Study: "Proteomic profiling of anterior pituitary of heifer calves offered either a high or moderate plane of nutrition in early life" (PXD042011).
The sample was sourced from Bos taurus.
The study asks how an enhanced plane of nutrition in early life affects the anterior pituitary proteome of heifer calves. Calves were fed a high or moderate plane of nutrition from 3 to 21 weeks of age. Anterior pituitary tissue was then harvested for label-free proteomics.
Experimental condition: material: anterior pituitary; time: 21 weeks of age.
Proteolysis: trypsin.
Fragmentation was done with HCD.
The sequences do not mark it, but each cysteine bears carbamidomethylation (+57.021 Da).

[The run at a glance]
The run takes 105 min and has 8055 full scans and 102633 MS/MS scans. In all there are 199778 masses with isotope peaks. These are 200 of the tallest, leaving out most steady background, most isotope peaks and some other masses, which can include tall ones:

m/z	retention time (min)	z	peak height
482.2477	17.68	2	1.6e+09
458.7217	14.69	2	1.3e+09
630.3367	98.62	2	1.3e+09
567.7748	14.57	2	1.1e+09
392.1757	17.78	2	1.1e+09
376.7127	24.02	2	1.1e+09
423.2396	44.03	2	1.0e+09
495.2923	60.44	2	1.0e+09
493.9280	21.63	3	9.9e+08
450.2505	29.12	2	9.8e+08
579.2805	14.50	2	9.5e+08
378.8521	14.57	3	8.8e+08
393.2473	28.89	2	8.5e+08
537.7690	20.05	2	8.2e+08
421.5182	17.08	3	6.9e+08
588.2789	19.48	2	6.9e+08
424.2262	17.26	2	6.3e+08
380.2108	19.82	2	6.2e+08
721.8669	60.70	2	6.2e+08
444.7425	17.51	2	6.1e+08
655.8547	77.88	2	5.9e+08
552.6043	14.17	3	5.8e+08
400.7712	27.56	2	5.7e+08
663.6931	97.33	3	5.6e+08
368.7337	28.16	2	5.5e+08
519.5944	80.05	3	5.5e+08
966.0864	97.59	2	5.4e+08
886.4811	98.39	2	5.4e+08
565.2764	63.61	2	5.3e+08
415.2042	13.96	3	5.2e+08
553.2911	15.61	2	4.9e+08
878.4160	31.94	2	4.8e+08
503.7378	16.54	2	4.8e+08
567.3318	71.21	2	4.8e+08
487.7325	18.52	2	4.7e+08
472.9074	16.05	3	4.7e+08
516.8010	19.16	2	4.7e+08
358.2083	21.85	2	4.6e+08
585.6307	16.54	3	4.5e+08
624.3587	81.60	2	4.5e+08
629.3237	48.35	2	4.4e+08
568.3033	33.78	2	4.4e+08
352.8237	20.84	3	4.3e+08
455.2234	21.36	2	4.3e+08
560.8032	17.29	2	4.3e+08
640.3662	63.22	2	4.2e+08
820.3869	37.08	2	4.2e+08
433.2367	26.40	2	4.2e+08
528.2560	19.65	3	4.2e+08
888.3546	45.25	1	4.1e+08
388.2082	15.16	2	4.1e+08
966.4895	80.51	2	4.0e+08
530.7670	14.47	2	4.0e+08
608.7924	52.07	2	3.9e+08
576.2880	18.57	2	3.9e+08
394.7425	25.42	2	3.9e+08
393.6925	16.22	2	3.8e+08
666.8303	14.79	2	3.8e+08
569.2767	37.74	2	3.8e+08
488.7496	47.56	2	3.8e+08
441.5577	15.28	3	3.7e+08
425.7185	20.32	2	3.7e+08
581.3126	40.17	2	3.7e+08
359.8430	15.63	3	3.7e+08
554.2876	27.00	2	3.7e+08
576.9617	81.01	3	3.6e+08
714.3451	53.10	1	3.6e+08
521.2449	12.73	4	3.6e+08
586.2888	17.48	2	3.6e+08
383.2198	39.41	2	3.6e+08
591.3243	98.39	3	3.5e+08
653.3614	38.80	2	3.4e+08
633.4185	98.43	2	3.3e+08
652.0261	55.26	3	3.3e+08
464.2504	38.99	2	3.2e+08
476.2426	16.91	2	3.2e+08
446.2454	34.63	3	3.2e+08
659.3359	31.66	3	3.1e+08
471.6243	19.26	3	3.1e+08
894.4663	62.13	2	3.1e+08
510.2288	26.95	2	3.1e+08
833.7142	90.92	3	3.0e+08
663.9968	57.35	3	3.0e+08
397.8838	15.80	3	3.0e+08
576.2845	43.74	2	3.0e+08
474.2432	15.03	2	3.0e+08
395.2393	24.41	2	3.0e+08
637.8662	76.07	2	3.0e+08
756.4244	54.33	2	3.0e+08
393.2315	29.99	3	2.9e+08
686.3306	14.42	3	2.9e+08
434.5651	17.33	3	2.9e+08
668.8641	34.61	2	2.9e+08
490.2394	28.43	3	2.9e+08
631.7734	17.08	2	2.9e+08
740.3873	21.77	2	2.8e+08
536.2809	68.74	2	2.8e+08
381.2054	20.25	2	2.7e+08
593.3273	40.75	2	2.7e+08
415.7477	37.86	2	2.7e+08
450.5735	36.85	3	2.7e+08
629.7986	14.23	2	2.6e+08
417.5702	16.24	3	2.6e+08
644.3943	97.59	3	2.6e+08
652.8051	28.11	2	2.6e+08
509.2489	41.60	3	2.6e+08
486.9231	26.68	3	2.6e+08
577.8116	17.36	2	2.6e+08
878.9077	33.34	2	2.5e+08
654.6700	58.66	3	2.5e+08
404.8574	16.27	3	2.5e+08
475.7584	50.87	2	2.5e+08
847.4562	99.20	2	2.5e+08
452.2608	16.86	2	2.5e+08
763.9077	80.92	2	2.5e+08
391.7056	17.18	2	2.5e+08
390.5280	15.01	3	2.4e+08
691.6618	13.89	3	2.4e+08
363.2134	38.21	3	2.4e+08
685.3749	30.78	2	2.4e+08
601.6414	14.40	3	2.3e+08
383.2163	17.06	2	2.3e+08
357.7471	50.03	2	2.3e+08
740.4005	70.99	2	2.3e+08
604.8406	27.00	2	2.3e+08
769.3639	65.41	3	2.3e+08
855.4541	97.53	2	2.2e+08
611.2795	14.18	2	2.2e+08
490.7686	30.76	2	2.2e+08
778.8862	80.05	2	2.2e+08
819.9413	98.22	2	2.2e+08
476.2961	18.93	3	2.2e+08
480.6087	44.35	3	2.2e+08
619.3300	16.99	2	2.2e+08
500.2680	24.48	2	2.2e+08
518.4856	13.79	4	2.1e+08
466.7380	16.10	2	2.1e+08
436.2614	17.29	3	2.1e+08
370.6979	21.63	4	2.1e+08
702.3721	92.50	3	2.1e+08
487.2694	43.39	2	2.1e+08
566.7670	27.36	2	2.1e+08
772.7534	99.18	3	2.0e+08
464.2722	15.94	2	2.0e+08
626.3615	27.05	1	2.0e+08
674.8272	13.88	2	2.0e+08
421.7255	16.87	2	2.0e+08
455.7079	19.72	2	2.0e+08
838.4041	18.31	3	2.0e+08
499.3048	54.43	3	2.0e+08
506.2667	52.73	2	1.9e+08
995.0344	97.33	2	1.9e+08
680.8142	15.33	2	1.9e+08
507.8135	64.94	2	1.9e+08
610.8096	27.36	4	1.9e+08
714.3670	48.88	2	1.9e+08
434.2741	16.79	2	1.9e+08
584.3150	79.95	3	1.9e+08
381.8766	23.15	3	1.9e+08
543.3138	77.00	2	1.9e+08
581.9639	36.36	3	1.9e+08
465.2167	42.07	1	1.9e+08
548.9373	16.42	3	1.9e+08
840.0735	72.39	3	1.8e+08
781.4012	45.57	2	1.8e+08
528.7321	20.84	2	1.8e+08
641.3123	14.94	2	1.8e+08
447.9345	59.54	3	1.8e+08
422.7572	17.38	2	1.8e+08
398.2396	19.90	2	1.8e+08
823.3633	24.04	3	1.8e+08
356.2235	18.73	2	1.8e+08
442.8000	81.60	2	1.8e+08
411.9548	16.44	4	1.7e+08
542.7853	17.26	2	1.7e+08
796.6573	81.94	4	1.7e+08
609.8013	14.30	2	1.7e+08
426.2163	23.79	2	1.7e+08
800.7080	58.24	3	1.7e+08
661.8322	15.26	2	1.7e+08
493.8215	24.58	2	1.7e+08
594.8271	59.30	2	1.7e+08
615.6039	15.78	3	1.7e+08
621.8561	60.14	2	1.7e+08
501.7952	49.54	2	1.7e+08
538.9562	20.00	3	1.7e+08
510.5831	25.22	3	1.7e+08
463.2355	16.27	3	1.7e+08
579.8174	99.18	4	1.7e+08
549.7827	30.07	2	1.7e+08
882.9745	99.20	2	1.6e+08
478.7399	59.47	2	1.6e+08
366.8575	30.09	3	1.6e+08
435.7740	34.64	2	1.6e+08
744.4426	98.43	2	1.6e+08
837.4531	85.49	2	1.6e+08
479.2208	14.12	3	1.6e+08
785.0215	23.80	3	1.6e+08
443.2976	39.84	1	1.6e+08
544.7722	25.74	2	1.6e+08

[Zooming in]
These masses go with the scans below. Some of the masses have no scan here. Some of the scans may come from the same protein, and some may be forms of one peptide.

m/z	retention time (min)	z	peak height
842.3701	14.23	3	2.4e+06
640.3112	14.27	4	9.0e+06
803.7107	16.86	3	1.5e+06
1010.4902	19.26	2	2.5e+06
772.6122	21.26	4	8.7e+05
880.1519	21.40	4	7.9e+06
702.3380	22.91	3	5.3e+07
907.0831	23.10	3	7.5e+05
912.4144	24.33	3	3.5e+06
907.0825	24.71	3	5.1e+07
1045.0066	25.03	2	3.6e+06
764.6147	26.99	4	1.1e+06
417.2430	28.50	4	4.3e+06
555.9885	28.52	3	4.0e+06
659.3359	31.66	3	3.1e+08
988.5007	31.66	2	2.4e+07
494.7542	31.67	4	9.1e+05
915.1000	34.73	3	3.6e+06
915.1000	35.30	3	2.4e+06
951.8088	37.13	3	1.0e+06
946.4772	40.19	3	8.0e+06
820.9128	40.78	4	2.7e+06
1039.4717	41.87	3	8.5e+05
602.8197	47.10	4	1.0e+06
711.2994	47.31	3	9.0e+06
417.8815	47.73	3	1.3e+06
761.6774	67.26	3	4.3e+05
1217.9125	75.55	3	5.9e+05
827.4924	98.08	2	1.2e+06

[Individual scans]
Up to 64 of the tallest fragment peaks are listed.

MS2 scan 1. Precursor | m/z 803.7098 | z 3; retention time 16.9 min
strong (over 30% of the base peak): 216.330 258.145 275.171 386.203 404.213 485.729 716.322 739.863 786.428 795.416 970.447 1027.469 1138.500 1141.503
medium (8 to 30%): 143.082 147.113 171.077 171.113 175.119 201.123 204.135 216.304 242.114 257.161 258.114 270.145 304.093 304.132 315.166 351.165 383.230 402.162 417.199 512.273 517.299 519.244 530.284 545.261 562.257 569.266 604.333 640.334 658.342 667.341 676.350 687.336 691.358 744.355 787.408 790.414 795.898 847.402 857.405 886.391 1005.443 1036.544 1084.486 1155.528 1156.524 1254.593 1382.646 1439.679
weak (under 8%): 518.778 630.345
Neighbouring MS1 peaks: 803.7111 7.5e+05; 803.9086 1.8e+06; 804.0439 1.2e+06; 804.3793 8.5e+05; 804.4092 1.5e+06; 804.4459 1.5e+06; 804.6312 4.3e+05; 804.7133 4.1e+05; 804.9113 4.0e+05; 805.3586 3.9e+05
Identified fragments: 147.113 = y1 | 204.135 = y2 | 519.244 = y5 | 687.336 = y7 | 744.355 = y8 | 857.405 = y9 | 970.447 = y10 | 485.729 = y10(2+) | 1027.469 = y11 | 1155.528 = y12 | 847.402 = y18(2+) | 402.162 = b5 | 716.322 = b8 | 886.391 = b10 | 1084.486 = b12 | 1141.503 = b13 | 1254.593 = b14 | 1382.646 = b15 | 1439.679 = b16 | 315.166 = y3-H2O | 1138.500 = y12-NH3 | 569.266 = b7-H2O | 562.257 = b13-H2O(2+) | 143.082 = int(P[Oxidation]G-CO) | 171.077 = int(P[Oxidation]G) | 171.113 = int(GI) | 257.161 = int(GAK) | 386.203 = int(AKGE) | 1156.524 = y12+i
Likeliest peptide: GDTGAKGEP[Oxidation]GPTGIQGP[Oxidation]P[Oxidation]GPAGEEGK
Match confidence: 0.75
Competing matches: none

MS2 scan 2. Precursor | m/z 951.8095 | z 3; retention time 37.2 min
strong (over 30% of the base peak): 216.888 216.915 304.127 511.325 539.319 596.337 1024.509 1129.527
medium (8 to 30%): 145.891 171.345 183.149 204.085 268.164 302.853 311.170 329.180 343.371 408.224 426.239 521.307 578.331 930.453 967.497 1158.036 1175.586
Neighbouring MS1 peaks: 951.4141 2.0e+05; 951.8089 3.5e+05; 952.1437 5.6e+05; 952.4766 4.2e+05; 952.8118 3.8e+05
Identified fragments: 967.497 = y11 | 1024.509 = y12 | 1129.527 = y26(2+) | 1158.036 = y27(2+) | 329.180 = b4 | 426.239 = b5 | 539.319 = b6 | 596.337 = b7 | 311.170 = b4-H2O | 408.224 = b5-H2O | 521.307 = b6-H2O | 578.331 = b7-H2O | 268.164 = int(GPI)
Likeliest peptide: GLTGPIGPP[Oxidation]GPAGAP[Oxidation]GDKGEAGPSGPAGPTGAR
Match confidence: 0.25
Competing matches: none

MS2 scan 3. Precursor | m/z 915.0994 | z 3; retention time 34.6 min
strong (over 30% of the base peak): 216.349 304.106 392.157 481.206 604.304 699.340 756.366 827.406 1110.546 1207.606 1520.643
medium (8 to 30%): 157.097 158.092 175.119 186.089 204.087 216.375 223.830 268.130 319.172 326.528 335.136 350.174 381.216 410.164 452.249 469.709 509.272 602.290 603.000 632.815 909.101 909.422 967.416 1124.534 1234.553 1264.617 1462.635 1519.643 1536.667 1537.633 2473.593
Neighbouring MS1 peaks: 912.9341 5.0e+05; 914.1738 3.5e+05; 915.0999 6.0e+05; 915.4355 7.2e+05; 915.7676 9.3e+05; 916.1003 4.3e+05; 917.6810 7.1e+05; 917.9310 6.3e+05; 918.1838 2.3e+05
Identified fragments: 175.119 = y1 | 319.172 = y3 | 602.290 = y6 | 699.340 = y7 | 350.174 = y7(2+) | 756.366 = y8 | 827.406 = y9 | 1110.546 = y12 | 1207.606 = y13 | 604.304 = y13(2+) | 1264.617 = y14 | 632.815 = y14(2+) | 186.089 = b2 | 1536.667 = b17 | 410.164 = b5-NH3 | 481.206 = b6-NH3 | 967.416 = b11-NH3 | 1234.553 = b14-NH3 | 1462.635 = b16-NH3 | 1519.643 = b17-NH3 | 158.092 = a2 | 909.101 = p-H2O(3+) | 909.422 = p-NH3(3+) | 268.130 = int(GPP[Oxidation]) | 381.216 = int(PP[Oxidation]GL) | 452.249 = int(PP[Oxidation]GLA) | 509.272 = int(PP[Oxidation]GLAG) | 1520.643 = b17-NH3+i
Likeliest peptide: QGPSGASGERGPP[Oxidation]GPMGPP[Oxidation]GLAGPPGESGR
Match confidence: 0.35
Competing matches: none

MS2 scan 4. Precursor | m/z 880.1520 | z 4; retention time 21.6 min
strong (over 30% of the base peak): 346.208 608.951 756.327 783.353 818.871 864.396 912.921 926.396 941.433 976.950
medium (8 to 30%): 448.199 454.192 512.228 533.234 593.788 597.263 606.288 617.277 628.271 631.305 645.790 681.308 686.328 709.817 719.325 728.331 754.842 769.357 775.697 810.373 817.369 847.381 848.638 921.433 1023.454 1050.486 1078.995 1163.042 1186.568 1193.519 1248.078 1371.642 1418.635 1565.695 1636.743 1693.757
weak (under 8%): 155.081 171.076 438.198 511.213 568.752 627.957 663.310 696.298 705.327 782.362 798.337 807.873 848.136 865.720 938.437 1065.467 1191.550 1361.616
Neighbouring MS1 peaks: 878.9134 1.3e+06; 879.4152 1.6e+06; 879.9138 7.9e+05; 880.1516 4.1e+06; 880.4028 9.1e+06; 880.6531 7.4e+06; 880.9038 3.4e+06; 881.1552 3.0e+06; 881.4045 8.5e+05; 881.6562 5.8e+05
Identified fragments: 346.208 = y4 | 631.305 = y7 | 817.369 = y9 | 1186.568 = y13 | 593.788 = y13(2+) | 1371.642 = y15 | 686.328 = y15(2+) | 807.873 = y18(2+) | 864.396 = y19(2+) | 912.921 = y20(2+) | 608.951 = y20(3+) | 941.433 = y21(2+) | 627.957 = y21(3+) | 976.950 = y22(2+) | 1050.486 = y23(2+) | 1078.995 = y24(2+) | 1163.042 = y26(2+) | 775.697 = y26(3+) | 1191.550 = y27(2+) | 1248.078 = y28(2+) | 921.433 = y31(3+) | 848.136 = y37(4+) | 756.327 = b8 | 926.396 = b10 | 1023.454 = b11 | 512.228 = b11(2+) | 568.752 = b12(2+) | 1193.519 = b13 | 597.263 = b13(2+) | 645.790 = b14(2+) | 1361.616 = b15 | 681.308 = b15(2+) | 1418.635 = b16 | 709.817 = b16(2+) | 1565.695 = b17 | 783.353 = b17(2+) | 1636.743 = b18 | 818.871 = b18(2+) | 1693.757 = b19 | 847.381 = b19(2+) | 1065.467 = b24-NH3(2+) | 728.331 = a8 | 155.081 = int(GP) | 171.076 = int(P[Oxidation]G) | 438.198 = int(P[Oxidation]GPP[Oxidation]G) | 454.192 = int(PP[Oxidation]GAD) | 511.213 = int(PP[Oxidation]GADG) | 628.271 = int(P[Oxidation]GDRGE)
Likeliest peptide: GAP[Oxidation]GDRGEP[Oxidation]GPP[Oxidation]GPAGFAGPP[Oxidation]GADGQP[Oxidation]GAKGEP[Oxidation]GDAGAK
Match confidence: 0.35
Competing matches: none

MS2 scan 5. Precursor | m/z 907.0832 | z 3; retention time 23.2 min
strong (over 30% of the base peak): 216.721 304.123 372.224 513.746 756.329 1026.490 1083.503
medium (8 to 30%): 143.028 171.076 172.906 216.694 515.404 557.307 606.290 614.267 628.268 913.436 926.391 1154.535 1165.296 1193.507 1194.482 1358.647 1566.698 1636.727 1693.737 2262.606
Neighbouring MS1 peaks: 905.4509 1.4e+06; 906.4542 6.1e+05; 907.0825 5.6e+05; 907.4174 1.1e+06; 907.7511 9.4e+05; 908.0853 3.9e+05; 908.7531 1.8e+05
Identified fragments: 372.224 = y4 | 557.307 = y6 | 913.436 = y10 | 1026.490 = y11 | 513.746 = y11(2+) | 1083.503 = y12 | 1154.535 = y13 | 1358.647 = y15 | 756.329 = b8 | 926.391 = b10 | 1193.507 = b13 | 1636.727 = b18 | 1693.737 = b19 | 1566.698 = y18-NH3 | 171.076 = int(P[Oxidation]G) | 628.268 = int(P[Oxidation]GDRGE)
Likeliest peptide: GAP[Oxidation]GDRGEP[Oxidation]GPP[Oxidation]GPAGFAGP[Oxidation]P[Oxidation]GADGQPGAK
Match confidence: 0.35
Competing matches: none

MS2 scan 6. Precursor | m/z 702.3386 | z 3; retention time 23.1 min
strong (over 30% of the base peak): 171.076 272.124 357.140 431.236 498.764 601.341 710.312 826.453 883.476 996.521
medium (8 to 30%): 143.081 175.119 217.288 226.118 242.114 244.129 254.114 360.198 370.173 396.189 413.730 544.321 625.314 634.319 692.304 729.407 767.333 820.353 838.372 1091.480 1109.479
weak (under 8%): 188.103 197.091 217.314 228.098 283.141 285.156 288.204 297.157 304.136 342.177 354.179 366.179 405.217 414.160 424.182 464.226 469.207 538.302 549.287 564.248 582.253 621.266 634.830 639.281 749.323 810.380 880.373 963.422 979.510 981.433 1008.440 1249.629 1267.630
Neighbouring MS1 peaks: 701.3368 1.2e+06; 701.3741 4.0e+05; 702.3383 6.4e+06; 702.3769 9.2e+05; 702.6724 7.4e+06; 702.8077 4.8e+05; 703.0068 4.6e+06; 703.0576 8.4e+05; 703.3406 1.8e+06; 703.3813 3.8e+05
Identified fragments: 175.119 = y1 | 360.198 = y3 | 431.236 = y4 | 544.321 = y5 | 601.341 = y6 | 729.407 = y7 | 826.453 = y8 | 413.730 = y8(2+) | 883.476 = y9 | 996.521 = y10 | 498.764 = y10(2+) | 549.287 = y11(2+) | 1267.630 = y13 | 634.319 = y13(2+) | 226.118 = b3 | 283.141 = b4 | 354.179 = b5 | 469.207 = b6 | 639.281 = b8 | 710.312 = b9 | 767.333 = b10 | 838.372 = b11 | 1008.440 = b13 | 1109.479 = b14 | 405.217 = y8-NH3(2+) | 1249.629 = y13-H2O | 625.314 = y13-H2O(2+) | 621.266 = b8-H2O | 692.304 = b9-H2O | 749.323 = b10-H2O | 820.353 = b11-H2O | 1091.480 = b14-H2O | 810.380 = a11 | 143.081 = int(GP[Oxidation]-CO) | 171.076 = int(GP[Oxidation]) | 242.114 = int(GP[Oxidation]A) | 254.114 = int(P[Oxidation]GT-H2O) | 272.124 = int(P[Oxidation]GT) | 297.157 = int(APGA) | 357.140 = int(ADGP[Oxidation]) | 396.189 = int(P[Oxidation]GPQ)
Likeliest peptide: GAPGADGP[Oxidation]AGAP[Oxidation]GTP[Oxidation]GPQGIAGQR
Match confidence: 0.45
Competing matches: GAP[Oxidation]GADGPAGAP[Oxidation]GTP[Oxidation]GPQGIAGQR (0.30)

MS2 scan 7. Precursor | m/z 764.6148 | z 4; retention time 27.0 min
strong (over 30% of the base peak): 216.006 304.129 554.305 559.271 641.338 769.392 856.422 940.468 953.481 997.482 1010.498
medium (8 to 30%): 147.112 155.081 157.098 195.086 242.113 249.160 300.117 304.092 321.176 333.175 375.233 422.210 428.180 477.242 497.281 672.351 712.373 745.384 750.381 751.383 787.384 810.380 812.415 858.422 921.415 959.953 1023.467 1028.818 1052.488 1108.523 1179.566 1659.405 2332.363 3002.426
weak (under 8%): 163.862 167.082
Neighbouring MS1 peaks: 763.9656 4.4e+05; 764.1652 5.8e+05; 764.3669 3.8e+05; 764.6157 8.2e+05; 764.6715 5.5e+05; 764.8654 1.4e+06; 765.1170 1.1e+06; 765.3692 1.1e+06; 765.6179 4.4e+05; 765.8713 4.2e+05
Identified fragments: 497.281 = y5 | 554.305 = y6 | 641.338 = y7 | 321.176 = y7(2+) | 712.373 = y8 | 769.392 = y9 | 856.422 = y10 | 953.481 = y11 | 477.242 = y11(2+) | 1010.498 = y12 | 195.086 = b2 | 812.415 = b8 | 940.468 = b9 | 997.482 = b10 | 333.175 = b10(3+) | 422.210 = b13(3+) | 1023.467 = b21(2+) | 751.383 = y9-H2O | 155.081 = int(GP) | 242.113 = int(GPS) | 300.117 = int(P[Oxidation]GE) | 428.180 = int(P[Oxidation]GEQ)
Likeliest peptide: GHRGFSGLQGPP[Oxidation]GPP[Oxidation]GSP[Oxidation]GEQGPSGASGPAGPR
Match confidence: 0.30
Competing matches: none

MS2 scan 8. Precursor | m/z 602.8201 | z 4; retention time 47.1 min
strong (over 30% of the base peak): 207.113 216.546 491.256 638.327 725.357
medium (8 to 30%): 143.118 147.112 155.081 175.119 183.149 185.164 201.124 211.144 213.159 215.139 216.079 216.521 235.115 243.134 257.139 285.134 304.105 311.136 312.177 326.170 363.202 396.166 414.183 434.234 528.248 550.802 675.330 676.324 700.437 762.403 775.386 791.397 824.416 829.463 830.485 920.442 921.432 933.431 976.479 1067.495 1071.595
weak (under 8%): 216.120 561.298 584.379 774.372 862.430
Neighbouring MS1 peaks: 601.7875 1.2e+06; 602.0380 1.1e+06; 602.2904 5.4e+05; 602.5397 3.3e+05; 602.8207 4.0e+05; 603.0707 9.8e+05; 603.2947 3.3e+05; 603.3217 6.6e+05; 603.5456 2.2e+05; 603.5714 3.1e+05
Identified fragments: 175.119 = y1 | 363.202 = y3 | 434.234 = y4 | 491.256 = y5 | 638.327 = y6 | 725.357 = y7 | 824.416 = y8 | 243.134 = b2 | 1071.595 = b9 | 215.139 = a2 | 326.170 = int(PID)
Likeliest peptide: LEPHKPQQIPIDSTVSFGASTR
Match confidence: 0.90
Competing matches: none

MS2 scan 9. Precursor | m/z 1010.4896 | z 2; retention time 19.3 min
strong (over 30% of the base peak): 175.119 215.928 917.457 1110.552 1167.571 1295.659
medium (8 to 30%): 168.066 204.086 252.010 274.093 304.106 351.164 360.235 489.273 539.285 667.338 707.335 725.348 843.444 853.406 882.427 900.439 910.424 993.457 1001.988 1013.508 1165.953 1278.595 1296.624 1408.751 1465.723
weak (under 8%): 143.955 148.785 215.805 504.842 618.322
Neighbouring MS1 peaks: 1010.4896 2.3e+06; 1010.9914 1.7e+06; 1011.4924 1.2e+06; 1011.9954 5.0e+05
Identified fragments: 175.119 = y1 | 360.235 = y3 | 489.273 = y4 | 618.322 = y5 | 843.444 = y8 | 900.439 = y9 | 1013.508 = y10 | 1110.552 = y11 | 1167.571 = y12 | 1465.723 = y15 | 917.457 = y19(2+) | 725.348 = b8 | 853.406 = b9 | 910.424 = b10 | 1278.595 = y13-NH3 | 707.335 = b8-H2O | 882.427 = a10 | 1001.988 = p-NH3(2+) | 539.285 = int(P[Oxidation]GPTGI)
Likeliest peptide: GEP[Oxidation]GPTGIQGPP[Oxidation]GPAGEEGKR
Match confidence: 0.65
Competing matches: none

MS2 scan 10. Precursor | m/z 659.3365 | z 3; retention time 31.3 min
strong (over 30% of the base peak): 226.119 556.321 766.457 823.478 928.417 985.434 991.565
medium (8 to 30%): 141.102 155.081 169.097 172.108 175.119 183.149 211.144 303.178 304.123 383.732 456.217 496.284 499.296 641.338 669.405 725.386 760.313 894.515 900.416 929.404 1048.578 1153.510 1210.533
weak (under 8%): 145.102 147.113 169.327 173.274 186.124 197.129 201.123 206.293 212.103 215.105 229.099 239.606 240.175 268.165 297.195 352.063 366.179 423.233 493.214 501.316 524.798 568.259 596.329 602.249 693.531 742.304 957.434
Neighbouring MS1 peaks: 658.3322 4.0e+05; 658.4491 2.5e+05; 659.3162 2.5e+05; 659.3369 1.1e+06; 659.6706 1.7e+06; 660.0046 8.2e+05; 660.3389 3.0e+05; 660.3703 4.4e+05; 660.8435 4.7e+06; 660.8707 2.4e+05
Identified fragments: 175.119 = y1 | 303.178 = y3 | 499.296 = y5 | 556.321 = y6 | 669.405 = y7 | 766.457 = y8 | 383.732 = y8(2+) | 823.478 = y9 | 894.515 = y10 | 991.565 = y11 | 496.284 = y11(2+) | 1048.578 = y12 | 524.798 = y12(2+) | 602.249 = b6 | 760.313 = b8 | 928.417 = b10 | 985.434 = b11 | 493.214 = b11(2+) | 1153.510 = b13 | 1210.533 = b14 | 742.304 = b8-H2O | 568.259 = b13-H2O(2+) | 900.416 = a10 | 957.434 = a11 | 141.102 = int(PA-CO) | 155.081 = int(GP) | 169.097 = int(PA) | 183.149 = int(PI-CO) | 197.129 = int(PV) | 211.144 = int(PI) | 226.119 = int(GPA) | 268.165 = int(GPI)
Likeliest peptide: SGDRGETGPAGPAGPIGPVGAR
Match confidence: 0.99
Competing matches: none

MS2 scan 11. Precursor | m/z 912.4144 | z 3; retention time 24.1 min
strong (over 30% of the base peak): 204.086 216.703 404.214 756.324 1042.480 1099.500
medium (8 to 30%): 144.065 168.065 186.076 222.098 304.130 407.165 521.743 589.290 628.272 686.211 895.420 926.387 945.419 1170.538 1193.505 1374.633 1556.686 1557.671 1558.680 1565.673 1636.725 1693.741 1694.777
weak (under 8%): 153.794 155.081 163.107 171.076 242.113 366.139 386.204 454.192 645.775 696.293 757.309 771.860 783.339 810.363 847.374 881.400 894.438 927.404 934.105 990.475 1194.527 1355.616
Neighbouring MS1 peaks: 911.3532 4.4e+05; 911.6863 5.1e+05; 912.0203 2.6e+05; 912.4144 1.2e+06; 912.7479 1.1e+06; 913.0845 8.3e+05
Identified fragments: 1042.480 = y11 | 521.743 = y11(2+) | 1099.500 = y12 | 1170.538 = y13 | 1374.633 = y15 | 771.860 = y17(2+) | 990.475 = y22(2+) | 242.113 = b3 | 756.324 = b8 | 926.387 = b10 | 1193.505 = b13 | 1565.673 = b17 | 783.339 = b17(2+) | 1636.725 = b18 | 1693.741 = b19 | 847.374 = b19(2+) | 1694.777 = y19-H2O | 810.363 = b18-NH3(2+)
Likeliest peptide: GAP[Oxidation]GDRGEP[Oxidation]GPP[Oxidation]GPAGFAGP[Oxidation]P[Oxidation]GADGQP[Oxidation]GAK
Match confidence: 0.35
Competing matches: none

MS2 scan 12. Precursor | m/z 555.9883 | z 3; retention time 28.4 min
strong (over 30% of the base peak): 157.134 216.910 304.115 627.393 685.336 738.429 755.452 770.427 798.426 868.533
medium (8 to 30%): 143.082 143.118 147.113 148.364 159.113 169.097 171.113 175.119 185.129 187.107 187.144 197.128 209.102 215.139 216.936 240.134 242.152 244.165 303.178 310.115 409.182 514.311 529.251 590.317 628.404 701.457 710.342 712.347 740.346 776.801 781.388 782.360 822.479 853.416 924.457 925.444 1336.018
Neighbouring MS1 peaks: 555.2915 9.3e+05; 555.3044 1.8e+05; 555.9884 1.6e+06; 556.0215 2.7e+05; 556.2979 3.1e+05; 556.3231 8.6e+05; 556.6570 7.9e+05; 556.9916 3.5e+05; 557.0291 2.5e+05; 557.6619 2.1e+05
Identified fragments: 147.113 = y1 | 244.165 = y2 | 514.311 = y4 | 627.393 = y5 | 755.452 = y6 | 868.533 = y7 | 529.251 = b5 | 685.336 = b7 | 798.426 = b8 | 738.429 = y6-NH3 | 781.388 = b8-NH3 | 770.427 = a8 | 143.118 = int(GL-CO) | 171.113 = int(GL) | 242.152 = int(IQ)
Likeliest peptide: GRNSNVGLIQLNRPK
Match confidence: 0.99
Competing matches: none

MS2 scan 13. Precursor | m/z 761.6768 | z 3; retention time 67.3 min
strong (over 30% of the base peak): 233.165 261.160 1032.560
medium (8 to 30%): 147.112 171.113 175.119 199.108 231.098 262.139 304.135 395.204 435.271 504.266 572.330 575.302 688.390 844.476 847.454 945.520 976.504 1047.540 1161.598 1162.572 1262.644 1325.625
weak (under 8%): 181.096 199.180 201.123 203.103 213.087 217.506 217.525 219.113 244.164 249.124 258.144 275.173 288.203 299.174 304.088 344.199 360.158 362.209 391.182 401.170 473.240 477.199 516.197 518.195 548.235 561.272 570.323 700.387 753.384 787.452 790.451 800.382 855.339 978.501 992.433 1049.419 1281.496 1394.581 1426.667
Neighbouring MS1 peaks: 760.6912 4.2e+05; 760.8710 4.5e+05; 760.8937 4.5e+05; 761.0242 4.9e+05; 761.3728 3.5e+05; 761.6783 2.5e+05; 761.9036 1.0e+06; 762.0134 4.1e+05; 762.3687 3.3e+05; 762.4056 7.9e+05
Identified fragments: 175.119 = y1 | 395.204 = y3 | 855.339 = y7 | 1049.419 = y9 | 1281.496 = y11 | 1394.581 = y12 | 261.160 = b2 | 233.165 = a2 | 344.199 = int(VIM) | 473.240 = int(EVIM)
Likeliest peptide: FLLDGDEVIMTGHCQGDGYR
Match confidence: 0.90
Competing matches: none
Probable co-eluting peptide: LFTESTGVLALEDK (2+, m/z 761.90): 147.112 = y1 | 262.139 = y2 | 362.209 = b3 | 391.182 = y3 | 504.266 = y4 | 575.302 = y5 | 688.390 = y6 | 787.452 = y7 | 844.476 = y8 | 945.520 = y9 | 1032.560 = y10 | 1161.598 = y11 | 1262.644 = y12

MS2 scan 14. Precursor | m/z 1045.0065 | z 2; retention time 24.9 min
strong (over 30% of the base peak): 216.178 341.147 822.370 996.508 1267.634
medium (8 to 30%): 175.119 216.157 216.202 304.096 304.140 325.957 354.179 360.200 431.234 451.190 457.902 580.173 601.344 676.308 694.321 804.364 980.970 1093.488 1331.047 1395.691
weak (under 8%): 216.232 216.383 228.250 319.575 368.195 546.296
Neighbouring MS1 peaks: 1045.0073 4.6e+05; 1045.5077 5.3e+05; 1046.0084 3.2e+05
Identified fragments: 175.119 = y1 | 360.200 = y3 | 431.234 = y4 | 601.344 = y6 | 996.508 = y10 | 1267.634 = y13 | 1395.691 = y15 | 980.970 = y22(2+) | 354.179 = b5 | 694.321 = b9 | 822.370 = b11 | 1093.488 = b14 | 451.190 = b6-H2O | 676.308 = b9-H2O | 804.364 = b11-H2O | 341.147 = int(PGAD)
Likeliest peptide: GAPGADGPAGAP[Oxidation]GTP[Oxidation]GPQGIAGQR
Match confidence: 0.35
Competing matches: none

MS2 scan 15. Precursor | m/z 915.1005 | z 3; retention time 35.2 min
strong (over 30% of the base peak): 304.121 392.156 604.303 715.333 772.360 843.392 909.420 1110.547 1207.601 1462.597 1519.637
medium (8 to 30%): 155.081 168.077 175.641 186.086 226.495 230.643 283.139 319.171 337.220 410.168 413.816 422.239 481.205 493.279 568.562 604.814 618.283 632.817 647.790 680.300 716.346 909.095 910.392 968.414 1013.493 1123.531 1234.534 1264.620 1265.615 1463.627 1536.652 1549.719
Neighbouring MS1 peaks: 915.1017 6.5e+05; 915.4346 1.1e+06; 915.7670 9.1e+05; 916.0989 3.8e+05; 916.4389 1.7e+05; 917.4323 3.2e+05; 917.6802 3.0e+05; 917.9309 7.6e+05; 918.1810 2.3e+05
Identified fragments: 319.171 = y3 | 618.283 = y6 | 715.333 = y7 | 772.360 = y8 | 843.392 = y9 | 1013.493 = y11 | 1110.547 = y12 | 1207.601 = y13 | 604.303 = y13(2+) | 1264.620 = y14 | 632.817 = y14(2+) | 1123.531 = y24(2+) | 186.086 = b2 | 283.139 = b3 | 168.077 = b2-H2O | 410.168 = b5-NH3 | 481.205 = b6-NH3 | 910.392 = b10-NH3 | 1234.534 = b14-NH3 | 909.095 = p-H2O(3+) | 909.420 = p-NH3(3+) | 155.081 = int(GP) | 1265.615 = y14+i
Likeliest peptide: QGPSGASGERGPP[Oxidation]GPMGPPGLAGPP[Oxidation]GESGR
Match confidence: 0.35
Competing matches: none

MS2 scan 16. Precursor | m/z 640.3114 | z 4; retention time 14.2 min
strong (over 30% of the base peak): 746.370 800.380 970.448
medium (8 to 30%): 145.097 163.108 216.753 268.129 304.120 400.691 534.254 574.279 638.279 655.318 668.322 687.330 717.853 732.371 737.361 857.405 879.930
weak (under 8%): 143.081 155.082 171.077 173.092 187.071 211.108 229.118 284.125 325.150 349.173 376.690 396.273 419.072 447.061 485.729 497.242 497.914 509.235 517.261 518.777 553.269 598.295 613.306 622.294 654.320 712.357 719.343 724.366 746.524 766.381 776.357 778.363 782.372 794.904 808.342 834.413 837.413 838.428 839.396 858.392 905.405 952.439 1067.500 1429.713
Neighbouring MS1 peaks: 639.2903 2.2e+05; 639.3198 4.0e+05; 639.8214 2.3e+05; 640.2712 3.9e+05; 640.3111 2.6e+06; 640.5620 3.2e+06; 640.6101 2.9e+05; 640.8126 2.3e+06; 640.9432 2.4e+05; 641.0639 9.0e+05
Identified fragments: nothing assigned
Likeliest peptide: unassigned

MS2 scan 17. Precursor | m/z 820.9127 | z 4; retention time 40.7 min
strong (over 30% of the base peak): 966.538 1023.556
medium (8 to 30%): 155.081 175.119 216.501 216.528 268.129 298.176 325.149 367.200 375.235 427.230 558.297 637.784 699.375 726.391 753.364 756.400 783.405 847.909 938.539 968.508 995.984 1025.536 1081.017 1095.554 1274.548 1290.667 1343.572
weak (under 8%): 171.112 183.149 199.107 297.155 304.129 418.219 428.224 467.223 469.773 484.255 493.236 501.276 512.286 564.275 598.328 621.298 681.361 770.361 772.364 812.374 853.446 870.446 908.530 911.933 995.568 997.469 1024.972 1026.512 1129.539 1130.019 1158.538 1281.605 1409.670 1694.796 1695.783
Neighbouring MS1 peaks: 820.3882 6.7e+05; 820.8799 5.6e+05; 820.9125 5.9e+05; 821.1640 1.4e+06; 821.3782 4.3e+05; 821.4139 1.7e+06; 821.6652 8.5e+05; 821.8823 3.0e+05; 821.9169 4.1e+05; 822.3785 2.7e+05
Identified fragments: 175.119 = y1 | 501.276 = y5 | 558.297 = y6 | 726.391 = y8 | 783.405 = y9 | 870.446 = y10 | 484.255 = y11(2+) | 1095.554 = y13 | 1281.605 = y15 | 1694.796 = y19 | 847.909 = y19(2+) | 911.933 = y21(2+) | 995.984 = y23(2+) | 1081.017 = y25(2+) | 1129.539 = y26(2+) | 753.364 = y26(3+) | 772.364 = y27(3+) | 428.224 = b4 | 598.328 = b6 | 699.375 = b7 | 756.400 = b8 | 853.446 = b9 | 427.230 = b9(2+) | 966.538 = b10 | 1023.556 = b11 | 512.286 = b11(2+) | 1290.667 = b14 | 681.361 = b7-H2O | 418.219 = b9-H2O(2+) | 938.539 = a10 | 995.568 = a11 | 155.081 = int(GP) | 171.112 = int(GL) | 199.107 = int(PT) | 268.129 = int(GPP[Oxidation]) | 297.155 = int(PAGA) | 325.149 = int(GPP[Oxidation]G) | 467.223 = int(P[Oxidation]GPAGA) | 493.236 = int(PP[Oxidation]GPAG)
Likeliest peptide: DGVRGLTGPIGPP[Oxidation]GPAGAP[Oxidation]GDKGEAGPSGPAGPTGAR
Match confidence: 0.70
Competing matches: none

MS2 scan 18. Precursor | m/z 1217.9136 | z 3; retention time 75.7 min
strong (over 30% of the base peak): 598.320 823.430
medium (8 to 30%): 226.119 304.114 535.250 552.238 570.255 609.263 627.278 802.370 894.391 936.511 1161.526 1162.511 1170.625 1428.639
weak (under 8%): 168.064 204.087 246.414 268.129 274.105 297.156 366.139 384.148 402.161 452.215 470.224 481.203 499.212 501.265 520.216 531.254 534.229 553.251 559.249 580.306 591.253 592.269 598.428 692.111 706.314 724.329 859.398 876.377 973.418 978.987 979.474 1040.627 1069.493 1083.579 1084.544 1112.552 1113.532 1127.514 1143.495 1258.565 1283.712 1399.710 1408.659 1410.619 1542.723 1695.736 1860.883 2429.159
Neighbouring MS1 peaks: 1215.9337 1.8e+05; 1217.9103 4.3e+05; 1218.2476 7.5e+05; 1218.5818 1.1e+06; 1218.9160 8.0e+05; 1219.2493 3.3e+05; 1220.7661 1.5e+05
Identified fragments: 501.265 = y4 | 598.320 = y5 | 823.430 = y7 | 936.511 = y8 | 1083.579 = y9 | 1170.625 = y10 | 1283.712 = y11 | 978.987 = y18(2+) | 1112.552 = y21(2+) | 274.105 = b3 | 402.161 = b5 | 499.212 = b6 | 570.255 = b7 | 627.278 = b8 | 724.329 = b9 | 894.391 = b11 | 1161.526 = b14 | 1258.565 = b15 | 1428.639 = b17 | 1695.736 = b20 | 580.306 = y5-H2O | 384.148 = b5-H2O | 481.203 = b6-H2O | 552.238 = b7-H2O | 609.263 = b8-H2O | 706.314 = b9-H2O | 876.377 = b11-H2O | 1143.495 = b14-H2O | 1410.619 = b17-H2O | 226.119 = int(PQ) | 268.129 = int(GPP[Oxidation]) | 297.156 = int(AGPA) | 452.215 = int(PPQE) | 535.250 = int(PP[Oxidation]GP[Oxidation]PG) | 559.249 = int(PPSGGY)
Likeliest peptide: TGDAGPAGPP[Oxidation]GP[Oxidation]PGPP[Oxidation]GPP[Oxidation]GPPSGGYDLSFLPQPPQEK
Match confidence: 0.20
Competing matches: TGDAGPAGPP[Oxidation]GPP[Oxidation]GPP[Oxidation]GP[Oxidation]PGPPSGGYDLSFLPQPPQEK (0.20)

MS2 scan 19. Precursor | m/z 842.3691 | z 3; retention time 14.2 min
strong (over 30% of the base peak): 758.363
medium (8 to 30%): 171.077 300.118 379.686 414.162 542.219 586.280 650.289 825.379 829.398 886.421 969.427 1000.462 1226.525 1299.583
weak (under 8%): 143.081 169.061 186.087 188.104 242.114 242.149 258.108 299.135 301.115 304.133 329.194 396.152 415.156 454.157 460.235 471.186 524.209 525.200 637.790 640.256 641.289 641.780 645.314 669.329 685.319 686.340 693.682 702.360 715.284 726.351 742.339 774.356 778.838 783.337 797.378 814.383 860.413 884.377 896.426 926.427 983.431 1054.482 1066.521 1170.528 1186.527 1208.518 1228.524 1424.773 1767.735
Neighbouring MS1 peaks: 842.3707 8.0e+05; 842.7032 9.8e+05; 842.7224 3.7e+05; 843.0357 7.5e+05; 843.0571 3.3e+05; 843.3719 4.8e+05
Identified fragments: 329.194 = y3 | 460.235 = y4 | 645.314 = y6 | 758.363 = y7 | 379.686 = y7(2+) | 829.398 = y8 | 886.421 = y9 | 1000.462 = y10 | 1186.527 = y12 | 1299.583 = y13 | 650.289 = y13(2+) | 778.838 = y16(2+) | 301.115 = b4 | 414.162 = b5 | 542.219 = b7 | 969.427 = b11 | 1226.525 = b14 | 1767.735 = b20 | 884.377 = b20(2+) | 983.431 = y10-NH3 | 641.289 = y13-H2O(2+) | 641.780 = y13-NH3(2+) | 396.152 = b5-H2O | 524.209 = b7-H2O | 1208.518 = b14-H2O | 143.081 = int(GP[Oxidation]-CO) | 171.077 = int(GP[Oxidation]) | 186.087 = int(GQ) | 242.114 = int(AGP[Oxidation]) | 242.149 = int(P[Oxidation]K) | 258.108 = int(P[Oxidation]GS) | 299.135 = int(P[Oxidation]GQ) | 300.118 = int(GEP[Oxidation]) | 471.186 = int(P[Oxidation]GENG)
Likeliest peptide: GDAGP[Oxidation]AGP[Oxidation]KGEP[Oxidation]GSP[Oxidation]GENGAP[Oxidation]GQMGPR
Match confidence: 0.75
Competing matches: none

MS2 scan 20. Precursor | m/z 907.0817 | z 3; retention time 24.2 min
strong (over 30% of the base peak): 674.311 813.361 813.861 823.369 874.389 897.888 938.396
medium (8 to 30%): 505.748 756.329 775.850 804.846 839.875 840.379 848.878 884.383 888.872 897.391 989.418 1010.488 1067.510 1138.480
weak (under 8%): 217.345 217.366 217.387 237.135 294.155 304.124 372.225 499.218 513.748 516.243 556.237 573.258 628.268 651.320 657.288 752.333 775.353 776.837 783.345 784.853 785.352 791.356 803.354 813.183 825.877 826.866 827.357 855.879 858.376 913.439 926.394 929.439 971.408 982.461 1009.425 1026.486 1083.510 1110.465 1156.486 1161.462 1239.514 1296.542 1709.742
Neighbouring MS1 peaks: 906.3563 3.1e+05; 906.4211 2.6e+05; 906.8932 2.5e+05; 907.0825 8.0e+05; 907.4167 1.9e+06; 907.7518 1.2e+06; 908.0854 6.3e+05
Identified fragments: 372.225 = y4 | 913.439 = y10 | 1010.488 = y11 | 505.748 = y11(2+) | 1067.510 = y12 | 982.461 = y22(2+) | 756.329 = b8 | 926.394 = b10 | 791.356 = b17(2+) | 826.866 = b18(2+) | 1709.742 = b19 | 1110.465 = b25(2+)
Likeliest peptide: GAP[Oxidation]GDRGEP[Oxidation]GP[Oxidation]P[Oxidation]GPAGFAGPP[Oxidation]GADGQPGAK
Match confidence: 0.20
Competing matches: GAP[Oxidation]GDRGEP[Oxidation]GPP[Oxidation]GP[Oxidation]AGFAGPP[Oxidation]GADGQPGAK (0.15)

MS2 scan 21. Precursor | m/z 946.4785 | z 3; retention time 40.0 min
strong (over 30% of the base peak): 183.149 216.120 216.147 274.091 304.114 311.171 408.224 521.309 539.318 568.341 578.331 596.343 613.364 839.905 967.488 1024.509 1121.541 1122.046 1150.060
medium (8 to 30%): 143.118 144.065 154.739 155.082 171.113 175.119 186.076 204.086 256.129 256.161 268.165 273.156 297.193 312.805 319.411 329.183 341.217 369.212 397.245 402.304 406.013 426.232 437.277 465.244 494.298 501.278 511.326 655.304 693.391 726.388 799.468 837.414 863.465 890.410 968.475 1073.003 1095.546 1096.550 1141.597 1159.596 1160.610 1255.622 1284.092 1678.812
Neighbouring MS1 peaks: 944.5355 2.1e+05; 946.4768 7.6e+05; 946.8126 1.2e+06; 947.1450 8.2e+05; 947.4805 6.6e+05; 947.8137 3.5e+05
Identified fragments: 175.119 = y1 | 501.278 = y5 | 726.388 = y8 | 967.488 = y11 | 1024.509 = y12 | 1095.546 = y13 | 1678.812 = y19 | 839.905 = y19(2+) | 1073.003 = y25(2+) | 1121.541 = y26(2+) | 1150.060 = y27(2+) | 171.113 = b2 | 329.183 = b4 | 426.232 = b5 | 539.318 = b6 | 596.343 = b7 | 693.391 = b8 | 863.465 = b10 | 1159.596 = b14 | 311.171 = b4-H2O | 408.224 = b5-H2O | 521.309 = b6-H2O | 578.331 = b7-H2O | 1141.597 = b14-H2O | 1096.550 = b26-NH3(2+) | 143.118 = a2 | 511.326 = a6 | 568.341 = a7 | 155.082 = int(GP) | 256.129 = int(TGP) | 268.165 = int(GPI) | 369.212 = int(LTGP) | 1122.046 = y26(2+)+i
Likeliest peptide: GLTGPIGPP[Oxidation]GPAGAPGDKGEAGPSGPAGPTGAR
Match confidence: 0.40
Competing matches: none

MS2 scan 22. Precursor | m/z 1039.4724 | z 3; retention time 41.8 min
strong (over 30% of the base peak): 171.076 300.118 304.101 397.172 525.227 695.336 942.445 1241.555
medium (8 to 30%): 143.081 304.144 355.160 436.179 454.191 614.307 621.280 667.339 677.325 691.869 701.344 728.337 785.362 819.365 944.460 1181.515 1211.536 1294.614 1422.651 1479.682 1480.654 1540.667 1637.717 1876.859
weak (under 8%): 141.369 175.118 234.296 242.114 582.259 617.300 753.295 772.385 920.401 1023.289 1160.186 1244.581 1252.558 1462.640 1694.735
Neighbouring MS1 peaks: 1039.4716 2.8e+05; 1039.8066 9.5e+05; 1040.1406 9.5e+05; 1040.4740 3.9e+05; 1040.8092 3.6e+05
Identified fragments: 175.118 = y1 | 614.307 = y6 | 701.344 = y7 | 942.445 = y10 | 1241.555 = y13 | 621.280 = y13(2+) | 1540.667 = y16 | 1637.717 = y17 | 819.365 = y17(2+) | 1694.735 = y18 | 1211.536 = y25(2+) | 695.336 = b8 | 1294.614 = b14 | 1422.651 = b15 | 1479.682 = b16 | 677.325 = b8-H2O | 667.339 = a8 | 143.081 = int(P[Oxidation]G-CO) | 171.076 = int(P[Oxidation]G) | 242.114 = int(P[Oxidation]GA) | 300.118 = int(P[Oxidation]GE) | 355.160 = int(P[Oxidation]P[Oxidation]GA) | 397.172 = int(P[Oxidation]GP[Oxidation]P[Oxidation]) | 454.191 = int(P[Oxidation]GP[Oxidation]P[Oxidation]G) | 525.227 = int(P[Oxidation]GP[Oxidation]P[Oxidation]GA)
Likeliest peptide: GLP[Oxidation]GP[Oxidation]P[Oxidation]GAP[Oxidation]GPQGFQGPP[Oxidation]GEP[Oxidation]GEP[Oxidation]GASGPMGPR
Match confidence: 0.40
Competing matches: none

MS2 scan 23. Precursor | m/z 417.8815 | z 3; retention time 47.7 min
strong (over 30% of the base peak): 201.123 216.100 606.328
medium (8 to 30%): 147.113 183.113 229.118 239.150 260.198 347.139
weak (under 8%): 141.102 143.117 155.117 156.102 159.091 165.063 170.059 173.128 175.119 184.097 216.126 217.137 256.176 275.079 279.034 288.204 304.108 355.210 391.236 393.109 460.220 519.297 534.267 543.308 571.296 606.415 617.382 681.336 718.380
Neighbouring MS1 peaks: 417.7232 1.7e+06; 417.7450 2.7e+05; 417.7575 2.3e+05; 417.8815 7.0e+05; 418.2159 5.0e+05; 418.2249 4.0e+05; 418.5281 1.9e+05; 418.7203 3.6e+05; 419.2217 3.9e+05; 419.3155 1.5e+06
Identified fragments: 147.113 = y1 | 260.198 = y2 | 534.267 = y4 | 681.336 = y5 | 256.176 = b2 | 571.296 = b4 | 239.150 = b2-NH3 | 159.091 = immonium W
Likeliest peptide: VRWEFCNLK
Match confidence: 0.99
Competing matches: none

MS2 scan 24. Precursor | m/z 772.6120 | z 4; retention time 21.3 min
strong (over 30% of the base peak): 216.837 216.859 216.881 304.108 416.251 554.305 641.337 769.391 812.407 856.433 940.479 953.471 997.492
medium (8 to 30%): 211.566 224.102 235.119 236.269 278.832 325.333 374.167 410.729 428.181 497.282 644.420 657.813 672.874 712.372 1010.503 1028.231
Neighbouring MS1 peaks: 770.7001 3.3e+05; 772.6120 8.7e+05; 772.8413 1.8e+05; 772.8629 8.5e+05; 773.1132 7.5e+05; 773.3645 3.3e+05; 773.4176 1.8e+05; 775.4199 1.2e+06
Identified fragments: 497.282 = y5 | 554.305 = y6 | 641.337 = y7 | 712.372 = y8 | 769.391 = y9 | 856.433 = y10 | 953.471 = y11 | 1010.503 = y12 | 812.407 = b8 | 940.479 = b9 | 997.492 = b10
Likeliest peptide: GHRGFSGLQGP[Oxidation]P[Oxidation]GP[Oxidation]P[Oxidation]GSP[Oxidation]GEQGPSGASGPAGPR
Match confidence: 0.35
Competing matches: none

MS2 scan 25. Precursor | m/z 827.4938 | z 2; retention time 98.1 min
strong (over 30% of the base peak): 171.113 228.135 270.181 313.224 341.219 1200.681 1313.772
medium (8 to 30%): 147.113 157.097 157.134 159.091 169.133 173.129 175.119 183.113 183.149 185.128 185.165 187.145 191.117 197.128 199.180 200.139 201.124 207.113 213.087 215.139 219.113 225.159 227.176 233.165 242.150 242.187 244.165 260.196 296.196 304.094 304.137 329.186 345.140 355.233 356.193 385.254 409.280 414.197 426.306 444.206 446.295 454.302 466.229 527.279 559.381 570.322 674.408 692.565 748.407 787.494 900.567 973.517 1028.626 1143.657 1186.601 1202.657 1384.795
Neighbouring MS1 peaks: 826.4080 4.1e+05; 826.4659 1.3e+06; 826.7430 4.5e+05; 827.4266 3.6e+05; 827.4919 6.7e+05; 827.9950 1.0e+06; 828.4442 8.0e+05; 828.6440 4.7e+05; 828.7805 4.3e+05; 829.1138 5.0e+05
Identified fragments: 147.113 = y1 | 260.196 = y2 | 446.295 = y4 | 559.381 = y5 | 674.408 = y6 | 787.494 = y7 | 900.567 = y8 | 1028.626 = y9 | 1143.657 = y10 | 1200.681 = y11 | 1313.772 = y12 | 1384.795 = y13 | 171.113 = b2 | 270.181 = b3 | 341.219 = b4 | 454.302 = b5 | 242.187 = a3 | 313.224 = a4 | 426.306 = a5 | 157.097 = int(GV) | 157.134 = int(AI-CO) | 173.129 = int(LS-CO) | 183.113 = int(LS-H2O) | 185.128 = int(AI) | 199.180 = int(IL-CO) | 201.124 = int(LS) | 227.176 = int(IL) | 228.135 = int(GVA) | 242.150 = int(QI) | 355.233 = int(QIL) | 414.197 = int(IGDQ)
Likeliest peptide: IGVAIGDQILDLSVIK
Match confidence: 0.99
Competing matches: none

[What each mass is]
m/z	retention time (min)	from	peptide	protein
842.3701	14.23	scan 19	GDAGP[Oxidation]AGP[Oxidation]KGEP[Oxidation]GSP[Oxidation]GENGAP[Oxidation]GQMGPR (uncertain)	COL1A1, if the peptide is right
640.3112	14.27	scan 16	unknown	-
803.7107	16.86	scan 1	GDTGAKGEP[Oxidation]GPTGIQGP[Oxidation]P[Oxidation]GPAGEEGK (uncertain)	COL1A1, if the peptide is right
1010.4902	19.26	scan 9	GEP[Oxidation]GPTGIQGPP[Oxidation]GPAGEEGKR (uncertain)	COL1A1, if the peptide is right
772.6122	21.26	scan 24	GHRGFSGLQGP[Oxidation]P[Oxidation]GP[Oxidation]P[Oxidation]GSP[Oxidation]GEQGPSGASGPAGPR (only a guess)	COL1A1, if the peptide is right
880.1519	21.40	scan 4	GAP[Oxidation]GDRGEP[Oxidation]GPP[Oxidation]GPAGFAGPP[Oxidation]GADGQP[Oxidation]GAKGEP[Oxidation]GDAGAK (only a guess)	COL1A1, if the peptide is right
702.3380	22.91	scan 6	GAPGADGP[Oxidation]AGAP[Oxidation]GTP[Oxidation]GPQGIAGQR (only a guess)	COL1A1, if the peptide is right
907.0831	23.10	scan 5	GAP[Oxidation]GDRGEP[Oxidation]GPP[Oxidation]GPAGFAGP[Oxidation]P[Oxidation]GADGQPGAK (only a guess)	COL1A1, if the peptide is right
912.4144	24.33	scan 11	GAP[Oxidation]GDRGEP[Oxidation]GPP[Oxidation]GPAGFAGP[Oxidation]P[Oxidation]GADGQP[Oxidation]GAK (only a guess)	COL1A1, if the peptide is right
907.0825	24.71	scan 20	GAP[Oxidation]GDRGEP[Oxidation]GP[Oxidation]P[Oxidation]GPAGFAGPP[Oxidation]GADGQPGAK (only a guess)	COL1A1, if the peptide is right
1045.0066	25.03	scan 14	GAPGADGPAGAP[Oxidation]GTP[Oxidation]GPQGIAGQR (only a guess)	COL1A1, if the peptide is right
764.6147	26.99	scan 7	GHRGFSGLQGPP[Oxidation]GPP[Oxidation]GSP[Oxidation]GEQGPSGASGPAGPR (only a guess)	COL1A1, if the peptide is right
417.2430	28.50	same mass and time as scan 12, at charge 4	GRNSNVGLIQLNRPK	ECHS1
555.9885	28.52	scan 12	GRNSNVGLIQLNRPK	ECHS1
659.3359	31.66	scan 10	SGDRGETGPAGPAGPIGPVGAR	COL1A1
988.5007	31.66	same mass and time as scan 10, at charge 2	SGDRGETGPAGPAGPIGPVGAR	COL1A1
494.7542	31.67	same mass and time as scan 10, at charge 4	SGDRGETGPAGPAGPIGPVGAR	COL1A1
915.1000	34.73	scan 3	QGPSGASGERGPP[Oxidation]GPMGPP[Oxidation]GLAGPPGESGR (only a guess)	COL1A1, if the peptide is right
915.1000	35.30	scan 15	QGPSGASGERGPP[Oxidation]GPMGPPGLAGPP[Oxidation]GESGR (only a guess)	COL1A1, if the peptide is right
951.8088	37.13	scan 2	GLTGPIGPP[Oxidation]GPAGAP[Oxidation]GDKGEAGPSGPAGPTGAR (only a guess)	COL1A1, if the peptide is right
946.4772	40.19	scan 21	GLTGPIGPP[Oxidation]GPAGAPGDKGEAGPSGPAGPTGAR (only a guess)	COL1A1, if the peptide is right
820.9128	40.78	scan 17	DGVRGLTGPIGPP[Oxidation]GPAGAP[Oxidation]GDKGEAGPSGPAGPTGAR (uncertain)	COL1A1, if the peptide is right
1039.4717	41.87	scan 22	GLP[Oxidation]GP[Oxidation]P[Oxidation]GAP[Oxidation]GPQGFQGPP[Oxidation]GEP[Oxidation]GEP[Oxidation]GASGPMGPR (only a guess)	COL1A1, if the peptide is right
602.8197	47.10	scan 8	LEPHKPQQIPIDSTVSFGASTR	PPP1R8
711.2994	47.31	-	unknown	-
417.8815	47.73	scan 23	VRWEFCNLK	PLG
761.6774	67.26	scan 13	FLLDGDEVIMTGHCQGDGYR	FAH
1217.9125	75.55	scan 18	TGDAGPAGPP[Oxidation]GP[Oxidation]PGPP[Oxidation]GPP[Oxidation]GPPSGGYDLSFLPQPPQEK (only a guess)	COL1A1, if the peptide is right
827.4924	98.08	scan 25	IGVAIGDQILDLSVIK	FAH

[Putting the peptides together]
- Scans 13 and 25: 2 peptides of Fumarylacetoacetase (FAH, A5PKH3). These scans cover residues 32-47 and 383-402 of its 419 residues.